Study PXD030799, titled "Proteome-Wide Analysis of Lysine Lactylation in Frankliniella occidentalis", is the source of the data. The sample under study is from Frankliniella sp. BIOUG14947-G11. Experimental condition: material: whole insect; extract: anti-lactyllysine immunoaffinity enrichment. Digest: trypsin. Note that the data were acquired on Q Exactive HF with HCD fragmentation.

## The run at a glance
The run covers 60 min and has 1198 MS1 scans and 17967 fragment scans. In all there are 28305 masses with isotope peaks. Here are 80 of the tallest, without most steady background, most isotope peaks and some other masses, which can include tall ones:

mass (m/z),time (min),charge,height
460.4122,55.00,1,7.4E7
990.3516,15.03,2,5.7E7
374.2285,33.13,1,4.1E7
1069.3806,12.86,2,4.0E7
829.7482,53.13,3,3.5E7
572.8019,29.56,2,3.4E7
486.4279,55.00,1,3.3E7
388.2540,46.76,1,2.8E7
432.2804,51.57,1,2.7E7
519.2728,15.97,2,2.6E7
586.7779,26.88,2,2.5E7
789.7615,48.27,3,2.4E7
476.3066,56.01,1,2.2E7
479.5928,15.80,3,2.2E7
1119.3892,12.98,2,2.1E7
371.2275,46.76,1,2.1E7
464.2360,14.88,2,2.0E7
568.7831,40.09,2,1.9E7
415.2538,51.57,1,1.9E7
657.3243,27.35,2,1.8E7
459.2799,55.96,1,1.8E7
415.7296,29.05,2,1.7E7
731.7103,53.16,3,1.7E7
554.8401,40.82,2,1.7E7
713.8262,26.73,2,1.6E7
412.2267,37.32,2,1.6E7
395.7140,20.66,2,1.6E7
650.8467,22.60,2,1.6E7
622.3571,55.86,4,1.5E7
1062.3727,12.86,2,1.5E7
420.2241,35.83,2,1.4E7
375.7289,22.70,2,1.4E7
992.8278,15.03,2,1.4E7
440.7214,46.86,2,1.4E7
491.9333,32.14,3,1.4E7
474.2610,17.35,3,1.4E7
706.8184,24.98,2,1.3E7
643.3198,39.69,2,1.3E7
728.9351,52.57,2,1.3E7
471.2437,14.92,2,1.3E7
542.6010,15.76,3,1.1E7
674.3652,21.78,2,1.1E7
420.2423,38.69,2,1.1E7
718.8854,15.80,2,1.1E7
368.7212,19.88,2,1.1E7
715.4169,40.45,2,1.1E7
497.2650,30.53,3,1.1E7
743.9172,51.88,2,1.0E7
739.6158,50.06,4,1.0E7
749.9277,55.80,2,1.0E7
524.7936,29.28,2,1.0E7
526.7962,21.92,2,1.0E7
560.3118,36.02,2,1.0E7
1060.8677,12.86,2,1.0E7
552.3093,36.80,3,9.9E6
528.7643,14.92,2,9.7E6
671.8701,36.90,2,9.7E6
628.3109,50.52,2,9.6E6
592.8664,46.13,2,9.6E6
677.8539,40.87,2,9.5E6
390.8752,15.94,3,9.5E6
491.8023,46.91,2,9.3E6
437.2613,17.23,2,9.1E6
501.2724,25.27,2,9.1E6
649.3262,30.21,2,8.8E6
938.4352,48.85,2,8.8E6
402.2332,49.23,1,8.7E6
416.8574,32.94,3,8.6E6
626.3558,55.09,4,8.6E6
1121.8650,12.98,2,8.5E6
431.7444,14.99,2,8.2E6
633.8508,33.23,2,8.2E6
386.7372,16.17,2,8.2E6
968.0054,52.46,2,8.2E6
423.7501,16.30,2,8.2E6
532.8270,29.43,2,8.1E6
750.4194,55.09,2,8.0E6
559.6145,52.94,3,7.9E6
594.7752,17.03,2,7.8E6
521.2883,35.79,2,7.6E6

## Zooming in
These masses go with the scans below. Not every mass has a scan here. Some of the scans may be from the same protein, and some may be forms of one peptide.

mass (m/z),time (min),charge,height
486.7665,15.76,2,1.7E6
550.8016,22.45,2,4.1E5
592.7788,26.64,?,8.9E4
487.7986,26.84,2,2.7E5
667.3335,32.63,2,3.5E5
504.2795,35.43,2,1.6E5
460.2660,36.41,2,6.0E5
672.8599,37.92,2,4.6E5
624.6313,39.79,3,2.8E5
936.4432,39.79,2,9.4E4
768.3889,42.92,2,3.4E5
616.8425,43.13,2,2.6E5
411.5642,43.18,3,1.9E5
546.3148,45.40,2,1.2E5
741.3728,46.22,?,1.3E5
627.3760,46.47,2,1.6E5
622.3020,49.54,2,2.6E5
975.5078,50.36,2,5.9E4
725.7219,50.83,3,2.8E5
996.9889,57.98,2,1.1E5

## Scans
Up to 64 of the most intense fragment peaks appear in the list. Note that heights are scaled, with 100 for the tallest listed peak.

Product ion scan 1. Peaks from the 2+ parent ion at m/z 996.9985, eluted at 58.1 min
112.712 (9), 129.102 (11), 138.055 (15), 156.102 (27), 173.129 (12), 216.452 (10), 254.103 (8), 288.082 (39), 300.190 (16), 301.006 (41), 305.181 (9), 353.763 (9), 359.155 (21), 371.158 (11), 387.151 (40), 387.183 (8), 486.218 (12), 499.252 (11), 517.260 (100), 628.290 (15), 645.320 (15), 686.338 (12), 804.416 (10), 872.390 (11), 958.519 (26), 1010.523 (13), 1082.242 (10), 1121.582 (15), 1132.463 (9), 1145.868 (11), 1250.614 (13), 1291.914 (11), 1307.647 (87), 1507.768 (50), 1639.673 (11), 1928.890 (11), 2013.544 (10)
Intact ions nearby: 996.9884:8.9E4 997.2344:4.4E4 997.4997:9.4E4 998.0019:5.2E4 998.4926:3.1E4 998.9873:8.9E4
Annotated peaks:
129.102: y1-18
288.082: b3
300.190: int VK[Lactyl]
305.181: y3
359.155: a4
371.158: int PDGT
387.151: b4
486.218: b5
499.252: y5-18
517.260: y5
628.290: y6-17
645.320: y6
686.338: b6
872.390: b8
958.519: y9
1121.582: y10
1250.614: y11
1307.647: y12
1507.768: y13
Candidates, best first:
1. DGDVVK[Lactyl]GEYSLIQPDGTK (prob. 45%)
2. DGDVVK[Lactyl]GEYSLLQPDGTK (prob. 45%)
Protein: Cuticle protein 8-like (LOC127752072, A0A9C6XBI4, Frankliniella occidentalis)

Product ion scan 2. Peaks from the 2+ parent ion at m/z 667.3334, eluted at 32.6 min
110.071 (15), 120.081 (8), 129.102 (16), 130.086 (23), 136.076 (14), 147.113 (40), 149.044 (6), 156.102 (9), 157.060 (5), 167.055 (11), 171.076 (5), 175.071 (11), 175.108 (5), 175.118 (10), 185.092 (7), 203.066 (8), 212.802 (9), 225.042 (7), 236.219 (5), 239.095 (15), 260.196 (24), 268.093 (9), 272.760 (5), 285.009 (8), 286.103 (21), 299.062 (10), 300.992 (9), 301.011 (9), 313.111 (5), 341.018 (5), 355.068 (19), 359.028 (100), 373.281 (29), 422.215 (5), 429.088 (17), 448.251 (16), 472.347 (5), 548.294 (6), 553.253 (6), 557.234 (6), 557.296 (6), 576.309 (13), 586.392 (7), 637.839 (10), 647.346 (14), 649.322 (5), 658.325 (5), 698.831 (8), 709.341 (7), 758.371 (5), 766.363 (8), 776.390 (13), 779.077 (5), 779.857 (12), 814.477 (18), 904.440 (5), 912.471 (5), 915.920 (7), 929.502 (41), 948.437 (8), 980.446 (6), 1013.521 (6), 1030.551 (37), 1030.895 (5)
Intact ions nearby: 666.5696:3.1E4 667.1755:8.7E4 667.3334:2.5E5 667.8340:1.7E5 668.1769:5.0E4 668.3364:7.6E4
Annotated peaks:
129.102: y1-18
130.086: y1-17
147.113: y1
175.071: a2
203.066: b2
260.196: y2
286.103: b3-18
373.281: y3
472.347: y4
557.296: y10-18^2+
586.392: y5
658.325: prec-18^2+
814.477: y7
912.471: y8-17
929.502: y8
1013.521: y9-17
1030.551: y9
Candidates, best first:
1. DSTTDNNNVLIK (prob. 99%)
Protein: a variant or close relative of Allergen Cr-PI-like (LOC113204018, A0A6J1S6G5, Frankliniella occidentalis)

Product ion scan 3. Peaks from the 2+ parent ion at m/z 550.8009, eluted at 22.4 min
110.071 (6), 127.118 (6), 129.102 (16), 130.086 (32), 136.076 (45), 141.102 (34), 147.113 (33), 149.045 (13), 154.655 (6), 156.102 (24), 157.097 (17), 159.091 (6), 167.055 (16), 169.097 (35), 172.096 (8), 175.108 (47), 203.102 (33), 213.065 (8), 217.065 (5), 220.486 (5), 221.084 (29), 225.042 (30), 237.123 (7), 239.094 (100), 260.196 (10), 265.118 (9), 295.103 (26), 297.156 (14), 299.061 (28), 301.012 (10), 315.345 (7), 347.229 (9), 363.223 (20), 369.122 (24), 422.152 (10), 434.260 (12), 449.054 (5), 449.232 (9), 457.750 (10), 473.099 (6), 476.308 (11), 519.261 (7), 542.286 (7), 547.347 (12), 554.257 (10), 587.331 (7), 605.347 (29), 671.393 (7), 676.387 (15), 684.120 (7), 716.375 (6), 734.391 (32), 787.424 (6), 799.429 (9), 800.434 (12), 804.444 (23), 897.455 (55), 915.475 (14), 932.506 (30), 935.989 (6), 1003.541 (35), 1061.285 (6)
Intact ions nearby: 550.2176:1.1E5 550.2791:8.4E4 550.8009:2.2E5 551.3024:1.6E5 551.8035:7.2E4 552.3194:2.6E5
Annotated peaks:
129.102: y1-18
130.086: y1-17
141.102: a2
147.113: y1
169.097: b2
260.196: y2
297.156: b3
347.229: y3
434.260: y4
457.750: y8-18^2+
542.286: prec-17^2+
547.347: y5
554.257: b5
676.387: y6
787.424: y7-17
804.444: y7
915.475: y8-17
932.506: y8
1003.541: y9
Candidates, best first:
1. PAQQEISSIK (prob. 99%)
Protein: a variant or close relative of Allergen Cr-PI-like (LOC113204018, A0A6J1S6G5, Frankliniella occidentalis)

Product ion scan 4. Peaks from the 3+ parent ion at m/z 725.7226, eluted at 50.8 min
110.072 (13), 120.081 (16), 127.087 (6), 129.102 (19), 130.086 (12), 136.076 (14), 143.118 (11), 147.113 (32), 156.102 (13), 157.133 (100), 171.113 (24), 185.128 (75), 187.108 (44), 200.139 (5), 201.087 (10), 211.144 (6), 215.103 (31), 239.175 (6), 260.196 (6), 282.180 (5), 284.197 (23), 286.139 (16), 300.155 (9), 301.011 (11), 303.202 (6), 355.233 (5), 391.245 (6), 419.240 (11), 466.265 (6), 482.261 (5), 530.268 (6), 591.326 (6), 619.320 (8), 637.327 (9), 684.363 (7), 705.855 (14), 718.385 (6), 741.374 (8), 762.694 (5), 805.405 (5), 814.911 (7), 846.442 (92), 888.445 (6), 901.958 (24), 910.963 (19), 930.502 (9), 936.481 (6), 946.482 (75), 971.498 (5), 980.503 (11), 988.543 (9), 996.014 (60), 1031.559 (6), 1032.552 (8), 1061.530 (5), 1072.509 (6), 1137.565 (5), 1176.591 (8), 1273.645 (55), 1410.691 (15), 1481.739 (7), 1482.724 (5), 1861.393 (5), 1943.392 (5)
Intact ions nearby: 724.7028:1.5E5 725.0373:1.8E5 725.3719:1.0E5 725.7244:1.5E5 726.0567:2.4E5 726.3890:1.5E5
Annotated peaks:
110.072: imm H
120.081: imm F
129.102: y1-18
130.086: y1-17
136.076: imm Y
143.118: int VA-28
147.113: y1
157.133: a2
171.113: int VA
185.128: b2
201.087: int AE
211.144: int PI
282.180: int PIA
284.197: b3
300.155: int VAE
303.202: y3
355.233: b4
419.240: int PIAH
466.265: y4
637.327: y10^2+
705.855: y11^2+
741.374: y12^2+
846.442: y14^2+
901.958: y15-18^2+
910.963: y15^2+
946.482: y16^2+
996.014: y17^2+
1176.591: y9
1273.645: y10
1410.691: y11
1481.739: y12
Candidates, best first:
1. AIVAEPIAHPK[Lactyl]YEFAYGVK (prob. 80%)
Protein: Cuticle protein 8-like (LOC127752072, A0A9C6XBI4, Frankliniella occidentalis), if the peptide is right

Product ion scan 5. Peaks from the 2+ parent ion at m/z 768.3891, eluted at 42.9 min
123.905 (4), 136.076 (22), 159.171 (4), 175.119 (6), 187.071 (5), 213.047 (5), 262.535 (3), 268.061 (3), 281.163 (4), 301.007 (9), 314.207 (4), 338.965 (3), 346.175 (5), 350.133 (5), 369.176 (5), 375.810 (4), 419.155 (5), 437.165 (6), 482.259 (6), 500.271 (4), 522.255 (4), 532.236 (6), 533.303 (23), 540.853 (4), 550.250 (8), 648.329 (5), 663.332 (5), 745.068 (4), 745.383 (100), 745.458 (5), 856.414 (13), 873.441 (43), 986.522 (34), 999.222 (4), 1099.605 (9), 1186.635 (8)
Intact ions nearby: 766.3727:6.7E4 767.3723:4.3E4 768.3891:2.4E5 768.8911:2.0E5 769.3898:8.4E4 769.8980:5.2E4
Annotated peaks:
136.076: imm Y
175.119: y1
187.071: b2
314.207: int SLI
350.133: b3
419.155: b4-18
437.165: b4
522.255: a5
532.236: b5-18
533.303: y4
550.250: b5
648.329: y5
663.332: b6
745.383: y6
856.414: y7-17
873.441: y7
986.522: y8
1099.605: y9
1186.635: y10
Candidates, best first:
1. GEYSLIQPDGTK[Lactyl]R (prob. 45%)
2. GEYSLLQPDGTK[Lactyl]R (prob. 45%)
Protein: Cuticle protein 8-like (LOC127752072, A0A9C6XBI4, Frankliniella occidentalis)

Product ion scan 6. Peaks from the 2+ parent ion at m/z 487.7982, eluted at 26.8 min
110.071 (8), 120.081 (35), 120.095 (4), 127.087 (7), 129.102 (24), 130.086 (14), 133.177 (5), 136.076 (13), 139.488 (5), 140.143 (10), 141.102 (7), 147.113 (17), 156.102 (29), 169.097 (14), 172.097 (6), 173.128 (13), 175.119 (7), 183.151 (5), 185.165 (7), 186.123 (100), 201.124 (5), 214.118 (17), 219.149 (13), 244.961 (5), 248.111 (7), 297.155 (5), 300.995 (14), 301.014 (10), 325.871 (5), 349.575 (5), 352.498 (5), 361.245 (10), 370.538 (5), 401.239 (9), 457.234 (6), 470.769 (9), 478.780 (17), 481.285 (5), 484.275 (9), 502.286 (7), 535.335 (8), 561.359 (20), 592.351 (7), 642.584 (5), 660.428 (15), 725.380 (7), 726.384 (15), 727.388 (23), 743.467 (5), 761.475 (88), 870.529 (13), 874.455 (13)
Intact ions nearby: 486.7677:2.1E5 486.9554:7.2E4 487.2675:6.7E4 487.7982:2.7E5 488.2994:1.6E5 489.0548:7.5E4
Annotated peaks:
129.102: y1-18
130.086: y1-17
147.113: y1
173.128: int VT-28
186.123: a2
201.124: int VT
214.118: b2
297.155: b3-18
361.245: y3
401.239: int TVK[Lactyl]
502.286: int TVK[Lactyl]T
561.359: y4
660.428: y5
743.467: y6-18
761.475: y6
Candidates, best first:
1. NVTVK[Lactyl]TIK (prob. 90%)
Protein: Nucleosome assembly protein 1-like 1-B (LOC113211766, A0A6J1SXQ3, Frankliniella occidentalis)

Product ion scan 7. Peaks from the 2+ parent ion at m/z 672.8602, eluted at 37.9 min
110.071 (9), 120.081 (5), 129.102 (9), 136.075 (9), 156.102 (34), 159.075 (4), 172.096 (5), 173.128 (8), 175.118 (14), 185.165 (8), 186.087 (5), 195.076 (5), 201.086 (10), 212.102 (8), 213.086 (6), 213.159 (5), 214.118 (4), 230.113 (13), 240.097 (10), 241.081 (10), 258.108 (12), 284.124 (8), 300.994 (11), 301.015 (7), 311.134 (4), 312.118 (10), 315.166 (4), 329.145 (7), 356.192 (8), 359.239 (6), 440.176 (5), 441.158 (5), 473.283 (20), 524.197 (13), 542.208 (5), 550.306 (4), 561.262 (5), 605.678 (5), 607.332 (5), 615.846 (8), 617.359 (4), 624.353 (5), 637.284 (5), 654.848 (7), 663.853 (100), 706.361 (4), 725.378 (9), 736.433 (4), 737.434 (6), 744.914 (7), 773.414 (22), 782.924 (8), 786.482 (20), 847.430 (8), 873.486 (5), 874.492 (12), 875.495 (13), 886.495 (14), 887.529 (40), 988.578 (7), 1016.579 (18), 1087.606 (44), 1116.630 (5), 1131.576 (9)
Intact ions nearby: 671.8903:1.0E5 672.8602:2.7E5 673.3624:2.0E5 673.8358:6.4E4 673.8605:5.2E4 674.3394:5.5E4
Annotated peaks:
175.118: y1
186.087: int NA
201.086: int EA
230.113: a2
240.097: b2-18
241.081: b2-17
258.108: b2
311.134: b3-18
312.118: b3-17
315.166: int K[Lactyl]N
329.145: b3
359.239: y3
440.176: b4-18
441.158: b4-17
473.283: y4
542.208: b5-17
663.853: prec-18^2+
786.482: y6
887.529: y7
1016.579: y8
1087.606: y9
Candidates, best first:
1. QEAETLK[Lactyl]NAIR (prob. 90%)
Protein: Guanine nucleotide-binding protein G(I)/G(S)/G(T) subunit beta-1 (LOC113211925, A0A6J1SYC4, Frankliniella occidentalis)

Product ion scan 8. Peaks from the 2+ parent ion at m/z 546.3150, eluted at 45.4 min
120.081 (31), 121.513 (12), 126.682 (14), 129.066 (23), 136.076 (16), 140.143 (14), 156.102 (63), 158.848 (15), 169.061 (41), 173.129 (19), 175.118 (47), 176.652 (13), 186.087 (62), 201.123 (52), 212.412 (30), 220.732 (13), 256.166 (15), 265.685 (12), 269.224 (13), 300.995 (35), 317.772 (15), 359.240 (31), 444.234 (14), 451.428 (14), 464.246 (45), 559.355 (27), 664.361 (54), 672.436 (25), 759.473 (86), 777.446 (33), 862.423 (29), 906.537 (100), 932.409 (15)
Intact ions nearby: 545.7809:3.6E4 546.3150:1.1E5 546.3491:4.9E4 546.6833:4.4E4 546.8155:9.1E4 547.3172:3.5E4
Annotated peaks:
120.081: imm F
169.061: b2-17
173.129: int SI-28
175.118: y1
186.087: b2
201.123: int SI
359.240: y3
559.355: y4
672.436: y5
759.473: y6
906.537: y7
Candidates, best first:
1. GQFSIK[Lactyl]ALR (prob. 90%)
Protein: NADH-cytochrome b5 reductase (LOC113212916, A0A6J1T2S0, Frankliniella occidentalis)

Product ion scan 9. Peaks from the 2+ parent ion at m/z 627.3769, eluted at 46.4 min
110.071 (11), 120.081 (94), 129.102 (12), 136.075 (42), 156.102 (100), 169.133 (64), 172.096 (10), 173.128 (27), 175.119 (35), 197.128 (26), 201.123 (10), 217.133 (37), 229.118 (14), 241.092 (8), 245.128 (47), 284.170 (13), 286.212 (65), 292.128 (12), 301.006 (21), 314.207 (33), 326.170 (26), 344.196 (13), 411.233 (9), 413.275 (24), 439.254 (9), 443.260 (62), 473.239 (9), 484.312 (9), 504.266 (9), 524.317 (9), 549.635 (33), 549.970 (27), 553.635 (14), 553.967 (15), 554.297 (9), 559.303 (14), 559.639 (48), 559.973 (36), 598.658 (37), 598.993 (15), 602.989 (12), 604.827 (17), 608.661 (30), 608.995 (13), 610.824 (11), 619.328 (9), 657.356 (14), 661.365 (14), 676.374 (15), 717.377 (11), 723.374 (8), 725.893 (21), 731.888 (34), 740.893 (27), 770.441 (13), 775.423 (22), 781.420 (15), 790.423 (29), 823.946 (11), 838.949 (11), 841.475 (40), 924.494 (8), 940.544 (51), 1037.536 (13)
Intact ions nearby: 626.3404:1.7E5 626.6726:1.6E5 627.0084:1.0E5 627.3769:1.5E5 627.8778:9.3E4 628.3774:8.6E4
Annotated peaks:
129.102: y1-18
173.128: a1
286.212: a2
314.207: b2
413.275: b3
443.260: y4
484.312: b4
657.356: y6
770.441: y7
841.475: y8
940.544: y9
Candidates, best first:
1. K[Lactyl]LVALVDPAQK (prob. 90%)
Protein: NADH-cytochrome b5 reductase (LOC113212916, A0A6J1T2S0, Frankliniella occidentalis)

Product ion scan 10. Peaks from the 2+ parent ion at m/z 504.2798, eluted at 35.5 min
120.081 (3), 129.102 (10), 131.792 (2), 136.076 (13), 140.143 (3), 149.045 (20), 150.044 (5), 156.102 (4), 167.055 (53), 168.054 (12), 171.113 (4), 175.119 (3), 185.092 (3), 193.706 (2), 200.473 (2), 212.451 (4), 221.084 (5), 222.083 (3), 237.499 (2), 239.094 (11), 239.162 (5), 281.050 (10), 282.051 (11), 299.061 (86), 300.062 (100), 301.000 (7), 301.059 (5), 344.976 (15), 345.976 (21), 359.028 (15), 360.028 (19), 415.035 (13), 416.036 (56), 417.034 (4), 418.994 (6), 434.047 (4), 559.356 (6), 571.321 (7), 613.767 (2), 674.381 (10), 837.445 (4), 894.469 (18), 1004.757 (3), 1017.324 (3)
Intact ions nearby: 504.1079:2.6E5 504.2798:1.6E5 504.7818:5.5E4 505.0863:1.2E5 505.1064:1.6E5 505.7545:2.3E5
Annotated peaks:
136.076: imm Y
171.113: b2
175.119: y1
559.356: y4
674.381: y5
837.445: y6
894.469: y7
Candidates, best first:
1. LGYDAK[Lactyl]LR (prob. 40%)
Protein: NADH-cytochrome b5 reductase (LOC113212916, A0A6J1T2S0, Frankliniella occidentalis), if the peptide is right

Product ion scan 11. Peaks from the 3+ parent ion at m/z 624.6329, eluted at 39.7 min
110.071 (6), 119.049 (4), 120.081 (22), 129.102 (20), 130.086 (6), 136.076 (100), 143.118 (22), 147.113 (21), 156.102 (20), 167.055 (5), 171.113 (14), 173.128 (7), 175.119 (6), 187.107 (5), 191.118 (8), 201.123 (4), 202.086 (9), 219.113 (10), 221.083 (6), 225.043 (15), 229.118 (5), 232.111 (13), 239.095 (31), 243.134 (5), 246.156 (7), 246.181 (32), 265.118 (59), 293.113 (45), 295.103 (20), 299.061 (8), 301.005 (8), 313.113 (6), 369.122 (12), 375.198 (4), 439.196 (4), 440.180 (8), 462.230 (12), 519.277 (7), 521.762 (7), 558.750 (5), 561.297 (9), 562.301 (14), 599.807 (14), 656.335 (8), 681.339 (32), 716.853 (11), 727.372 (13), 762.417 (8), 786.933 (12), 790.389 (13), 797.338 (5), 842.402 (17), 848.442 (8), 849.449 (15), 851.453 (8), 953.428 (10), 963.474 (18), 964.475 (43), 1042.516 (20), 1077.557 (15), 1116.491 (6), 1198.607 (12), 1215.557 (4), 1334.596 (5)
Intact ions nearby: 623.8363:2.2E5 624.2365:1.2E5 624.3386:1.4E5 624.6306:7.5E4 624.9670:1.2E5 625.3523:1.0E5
Annotated peaks:
110.071: imm H
120.081: imm F
129.102: y1-18
130.086: y1-17
136.076: imm Y
147.113: y1
191.118: int FA-28
219.113: int FA
246.181: y2
265.118: a2
293.113: b2
439.196: int FAYG
440.180: b3
519.277: y5
521.762: y9^2+
599.807: y11^2+
656.335: y6
681.339: y12^2+
716.853: y13^2+
727.372: y7
790.389: y14^2+
842.402: y8
1042.516: y9
1198.607: y11
Candidates, best first:
1. YEFAYGVK[Lactyl]DAHTGDVK (prob. 90%)
Protein: Cuticle protein 8-like (LOC127752072, A0A9C6XBI4, Frankliniella occidentalis)

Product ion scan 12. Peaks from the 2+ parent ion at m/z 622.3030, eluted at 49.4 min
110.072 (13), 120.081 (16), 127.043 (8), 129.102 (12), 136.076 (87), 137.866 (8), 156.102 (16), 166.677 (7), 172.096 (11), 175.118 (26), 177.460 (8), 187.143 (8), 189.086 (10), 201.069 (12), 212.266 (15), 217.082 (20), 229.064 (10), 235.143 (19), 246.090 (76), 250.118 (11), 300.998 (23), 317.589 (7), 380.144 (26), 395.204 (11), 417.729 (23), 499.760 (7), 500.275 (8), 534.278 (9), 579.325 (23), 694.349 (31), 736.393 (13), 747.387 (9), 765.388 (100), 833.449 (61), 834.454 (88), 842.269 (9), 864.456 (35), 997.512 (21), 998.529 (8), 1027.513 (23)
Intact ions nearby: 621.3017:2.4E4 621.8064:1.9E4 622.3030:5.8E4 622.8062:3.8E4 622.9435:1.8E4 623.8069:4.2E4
Annotated peaks:
136.076: imm Y
175.118: y1
189.086: a2
217.082: b2
380.144: b3
395.204: y3
579.325: y5
694.349: y6
765.388: y7
864.456: y8
1027.513: y9
Candidates, best first:
1. TDYVADALGYR (prob. 99%)
Protein: Cuticle protein 19.8-like (LOC113204882, A0A6J1S5U2, Frankliniella occidentalis)

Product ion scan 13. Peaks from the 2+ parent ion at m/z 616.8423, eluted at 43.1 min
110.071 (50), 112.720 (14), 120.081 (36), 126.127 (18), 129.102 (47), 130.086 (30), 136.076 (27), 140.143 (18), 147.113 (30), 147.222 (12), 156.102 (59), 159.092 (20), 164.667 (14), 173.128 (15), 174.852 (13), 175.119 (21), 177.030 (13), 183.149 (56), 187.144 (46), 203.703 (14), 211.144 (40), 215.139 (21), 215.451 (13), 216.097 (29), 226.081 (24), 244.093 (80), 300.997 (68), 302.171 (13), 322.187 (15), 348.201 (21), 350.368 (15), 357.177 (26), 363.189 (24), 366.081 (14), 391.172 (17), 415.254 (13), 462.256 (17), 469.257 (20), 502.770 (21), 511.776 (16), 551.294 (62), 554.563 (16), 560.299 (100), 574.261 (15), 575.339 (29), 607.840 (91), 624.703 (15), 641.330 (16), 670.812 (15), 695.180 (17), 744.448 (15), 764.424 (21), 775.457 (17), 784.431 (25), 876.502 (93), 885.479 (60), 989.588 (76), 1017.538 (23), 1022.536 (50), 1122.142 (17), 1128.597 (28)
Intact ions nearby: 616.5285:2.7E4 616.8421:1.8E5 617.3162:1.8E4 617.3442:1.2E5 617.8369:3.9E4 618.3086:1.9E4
Annotated peaks:
129.102: y1-18
130.086: y1-17
147.113: y1
216.097: a2
226.081: b2-18
244.093: b2
357.177: b3
363.189: y3
415.254: int ITK[Lactyl]
462.256: y4
575.339: y5
607.840: prec-18^2+
775.457: y6
876.502: y7
989.588: y8
Candidates, best first:
1. NEITK[Lactyl]LVTDK (prob. 90%)
Protein: V-type proton ATPase subunit C (LOC113205702, A0A6J1S990, Frankliniella occidentalis)

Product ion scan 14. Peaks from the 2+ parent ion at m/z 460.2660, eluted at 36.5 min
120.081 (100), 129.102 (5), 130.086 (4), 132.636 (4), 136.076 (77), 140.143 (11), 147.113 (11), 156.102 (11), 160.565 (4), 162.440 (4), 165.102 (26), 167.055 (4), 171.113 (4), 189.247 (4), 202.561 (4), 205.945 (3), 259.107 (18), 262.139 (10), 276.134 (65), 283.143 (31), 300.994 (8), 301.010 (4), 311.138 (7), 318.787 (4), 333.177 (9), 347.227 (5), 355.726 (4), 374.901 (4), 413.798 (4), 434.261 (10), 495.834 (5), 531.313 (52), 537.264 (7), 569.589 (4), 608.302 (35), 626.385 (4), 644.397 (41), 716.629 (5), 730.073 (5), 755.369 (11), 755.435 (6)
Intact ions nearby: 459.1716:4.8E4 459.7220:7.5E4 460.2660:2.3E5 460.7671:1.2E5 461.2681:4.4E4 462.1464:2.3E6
Annotated peaks:
120.081: imm F
129.102: y1-18
130.086: y1-17
147.113: y1
259.107: b2-17
276.134: b2
347.227: y2
434.261: y3
531.313: y4
626.385: y5-18
644.397: y5
755.435: y6-17
Candidates, best first:
1. FQLPSK[Lactyl]K (prob. 90%)
Protein: NADH-cytochrome b5 reductase (LOC113212916, A0A6J1T2S0, Frankliniella occidentalis)

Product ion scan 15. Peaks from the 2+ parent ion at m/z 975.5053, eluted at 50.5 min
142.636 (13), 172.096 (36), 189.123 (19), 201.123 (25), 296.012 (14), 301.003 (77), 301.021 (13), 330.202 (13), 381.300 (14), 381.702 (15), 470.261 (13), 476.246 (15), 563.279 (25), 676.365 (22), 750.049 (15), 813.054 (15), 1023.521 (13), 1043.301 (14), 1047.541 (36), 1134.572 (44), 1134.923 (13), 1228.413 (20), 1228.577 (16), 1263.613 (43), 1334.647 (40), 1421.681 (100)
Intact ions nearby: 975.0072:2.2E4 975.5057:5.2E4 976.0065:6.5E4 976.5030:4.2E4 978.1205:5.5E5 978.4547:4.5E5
Annotated peaks:
201.123: b2
476.246: y4
563.279: y5
676.365: y6
1047.541: y10
1134.572: y11
1263.613: y12
1334.647: y13
1421.681: y14
Candidates, best first:
1. SLLK[hydroxyisobutyryl]SAESGNTVLSSVDR as its M+1 isotope (prob. 90%)
Protein: a variant or close relative of Allergen Cr-PI-like (LOC113204018, A0A6J1S6G5, Frankliniella occidentalis)

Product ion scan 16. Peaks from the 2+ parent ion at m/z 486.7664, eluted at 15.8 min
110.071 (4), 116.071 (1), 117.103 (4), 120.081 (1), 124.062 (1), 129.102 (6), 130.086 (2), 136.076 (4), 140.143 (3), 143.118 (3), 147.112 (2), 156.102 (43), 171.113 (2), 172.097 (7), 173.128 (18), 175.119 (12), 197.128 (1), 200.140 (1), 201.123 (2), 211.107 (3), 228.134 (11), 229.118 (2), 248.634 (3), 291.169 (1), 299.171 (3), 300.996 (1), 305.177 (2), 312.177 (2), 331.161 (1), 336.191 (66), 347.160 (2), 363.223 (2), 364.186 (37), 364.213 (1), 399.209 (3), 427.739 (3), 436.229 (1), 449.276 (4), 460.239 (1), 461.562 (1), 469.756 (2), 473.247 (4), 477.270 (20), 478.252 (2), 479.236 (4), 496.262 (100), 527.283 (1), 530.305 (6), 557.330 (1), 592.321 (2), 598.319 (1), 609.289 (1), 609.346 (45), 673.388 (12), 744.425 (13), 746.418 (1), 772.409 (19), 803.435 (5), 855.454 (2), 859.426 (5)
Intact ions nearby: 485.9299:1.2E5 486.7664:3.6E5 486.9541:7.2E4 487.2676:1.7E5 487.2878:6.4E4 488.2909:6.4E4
Annotated peaks:
110.071: imm H
136.076: imm Y
173.128: a1
175.119: y1
248.634: y4^2+
305.177: y5^2+
312.177: y2
336.191: a2
347.160: b2-17
364.186: b2
399.209: y3
449.276: a3
460.239: b3-17
477.270: b3
478.252: prec-17^2+
479.236: y4-17
496.262: y4
592.321: y5-17
609.346: y5
772.409: y6
Candidates, best first:
1. K[Lactyl]YIPSHR (prob. 90%)
Protein: a variant or close relative of Allergen Cr-PI-like (LOC113204018, A0A6J1S6G5, Frankliniella occidentalis)

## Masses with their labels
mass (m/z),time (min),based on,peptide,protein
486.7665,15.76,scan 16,K[Lactyl]YIPSHR,a variant or close relative of Allergen Cr-PI-like (A0A6J1S6G5)
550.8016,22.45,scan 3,PAQQEISSIK,a variant or close relative of Allergen Cr-PI-like (A0A6J1S6G5)
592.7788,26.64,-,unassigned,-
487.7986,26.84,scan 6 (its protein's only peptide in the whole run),NVTVK[Lactyl]TIK,Nucleosome assembly protein 1-like 1-B (A0A6J1SXQ3) (rests on one peptide)
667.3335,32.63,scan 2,DSTTDNNNVLIK,a variant or close relative of Allergen Cr-PI-like (A0A6J1S6G5)
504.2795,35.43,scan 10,LGYDAK[Lactyl]LR (only a guess),"NADH-cytochrome b5 reductase (A0A6J1T2S0), if the peptide is right"
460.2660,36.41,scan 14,FQLPSK[Lactyl]K,NADH-cytochrome b5 reductase (A0A6J1T2S0)
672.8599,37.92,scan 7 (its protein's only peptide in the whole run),QEAETLK[Lactyl]NAIR,Guanine nucleotide-binding protein G(I)/G(S)/G(T) subunit beta-1 (A0A6J1SYC4) (rests on one peptide)
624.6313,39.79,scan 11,YEFAYGVK[Lactyl]DAHTGDVK,Cuticle protein 8-like (A0A9C6XBI4)
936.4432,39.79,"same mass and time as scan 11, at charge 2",YEFAYGVK[Lactyl]DAHTGDVK,Cuticle protein 8-like (A0A9C6XBI4)
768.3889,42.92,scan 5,GEYSLIQPDGTK[Lactyl]R (I or L uncertain),Cuticle protein 8-like (A0A9C6XBI4)
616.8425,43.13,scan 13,NEITK[Lactyl]LVTDK,V-type proton ATPase subunit C (A0A6J1S990)
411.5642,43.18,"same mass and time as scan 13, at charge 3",NEITK[Lactyl]LVTDK,V-type proton ATPase subunit C (A0A6J1S990)
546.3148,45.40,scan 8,GQFSIK[Lactyl]ALR,NADH-cytochrome b5 reductase (A0A6J1T2S0)
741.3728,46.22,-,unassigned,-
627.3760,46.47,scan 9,K[Lactyl]LVALVDPAQK,NADH-cytochrome b5 reductase (A0A6J1T2S0)
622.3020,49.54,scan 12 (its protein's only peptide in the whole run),TDYVADALGYR,Cuticle protein 19.8-like (A0A6J1S5U2) (rests on one peptide)
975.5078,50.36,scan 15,SLLK[hydroxyisobutyryl]SAESGNTVLSSVDR as its M+1 isotope,a variant or close relative of Allergen Cr-PI-like (A0A6J1S6G5)
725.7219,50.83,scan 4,AIVAEPIAHPK[Lactyl]YEFAYGVK (uncertain),"Cuticle protein 8-like (A0A9C6XBI4), if the peptide is right"
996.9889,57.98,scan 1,DGDVVK[Lactyl]GEYSLIQPDGTK (I or L uncertain),Cuticle protein 8-like (A0A9C6XBI4)

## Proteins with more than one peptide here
- Scans 1, 5 and 11: 3 peptides of Cuticle protein 8-like (LOC127752072, A0A9C6XBI4, Frankliniella occidentalis). These scans cover residues 91-106 and 113-131 of its 232 residues. Scan 4 may belong here too.
- Scans 2, 3, 15 and 16: 4 peptides of Allergen Cr-PI-like (LOC113204018, A0A6J1S6G5, Frankliniella occidentalis) or of its close relatives.
- Scans 8, 9 and 14: 3 peptides of NADH-cytochrome b5 reductase (LOC113212916, A0A6J1T2S0, Frankliniella occidentalis). These scans cover residues 42-52, 72-78 and 165-173 of its 311 residues. Scan 10 may belong here too.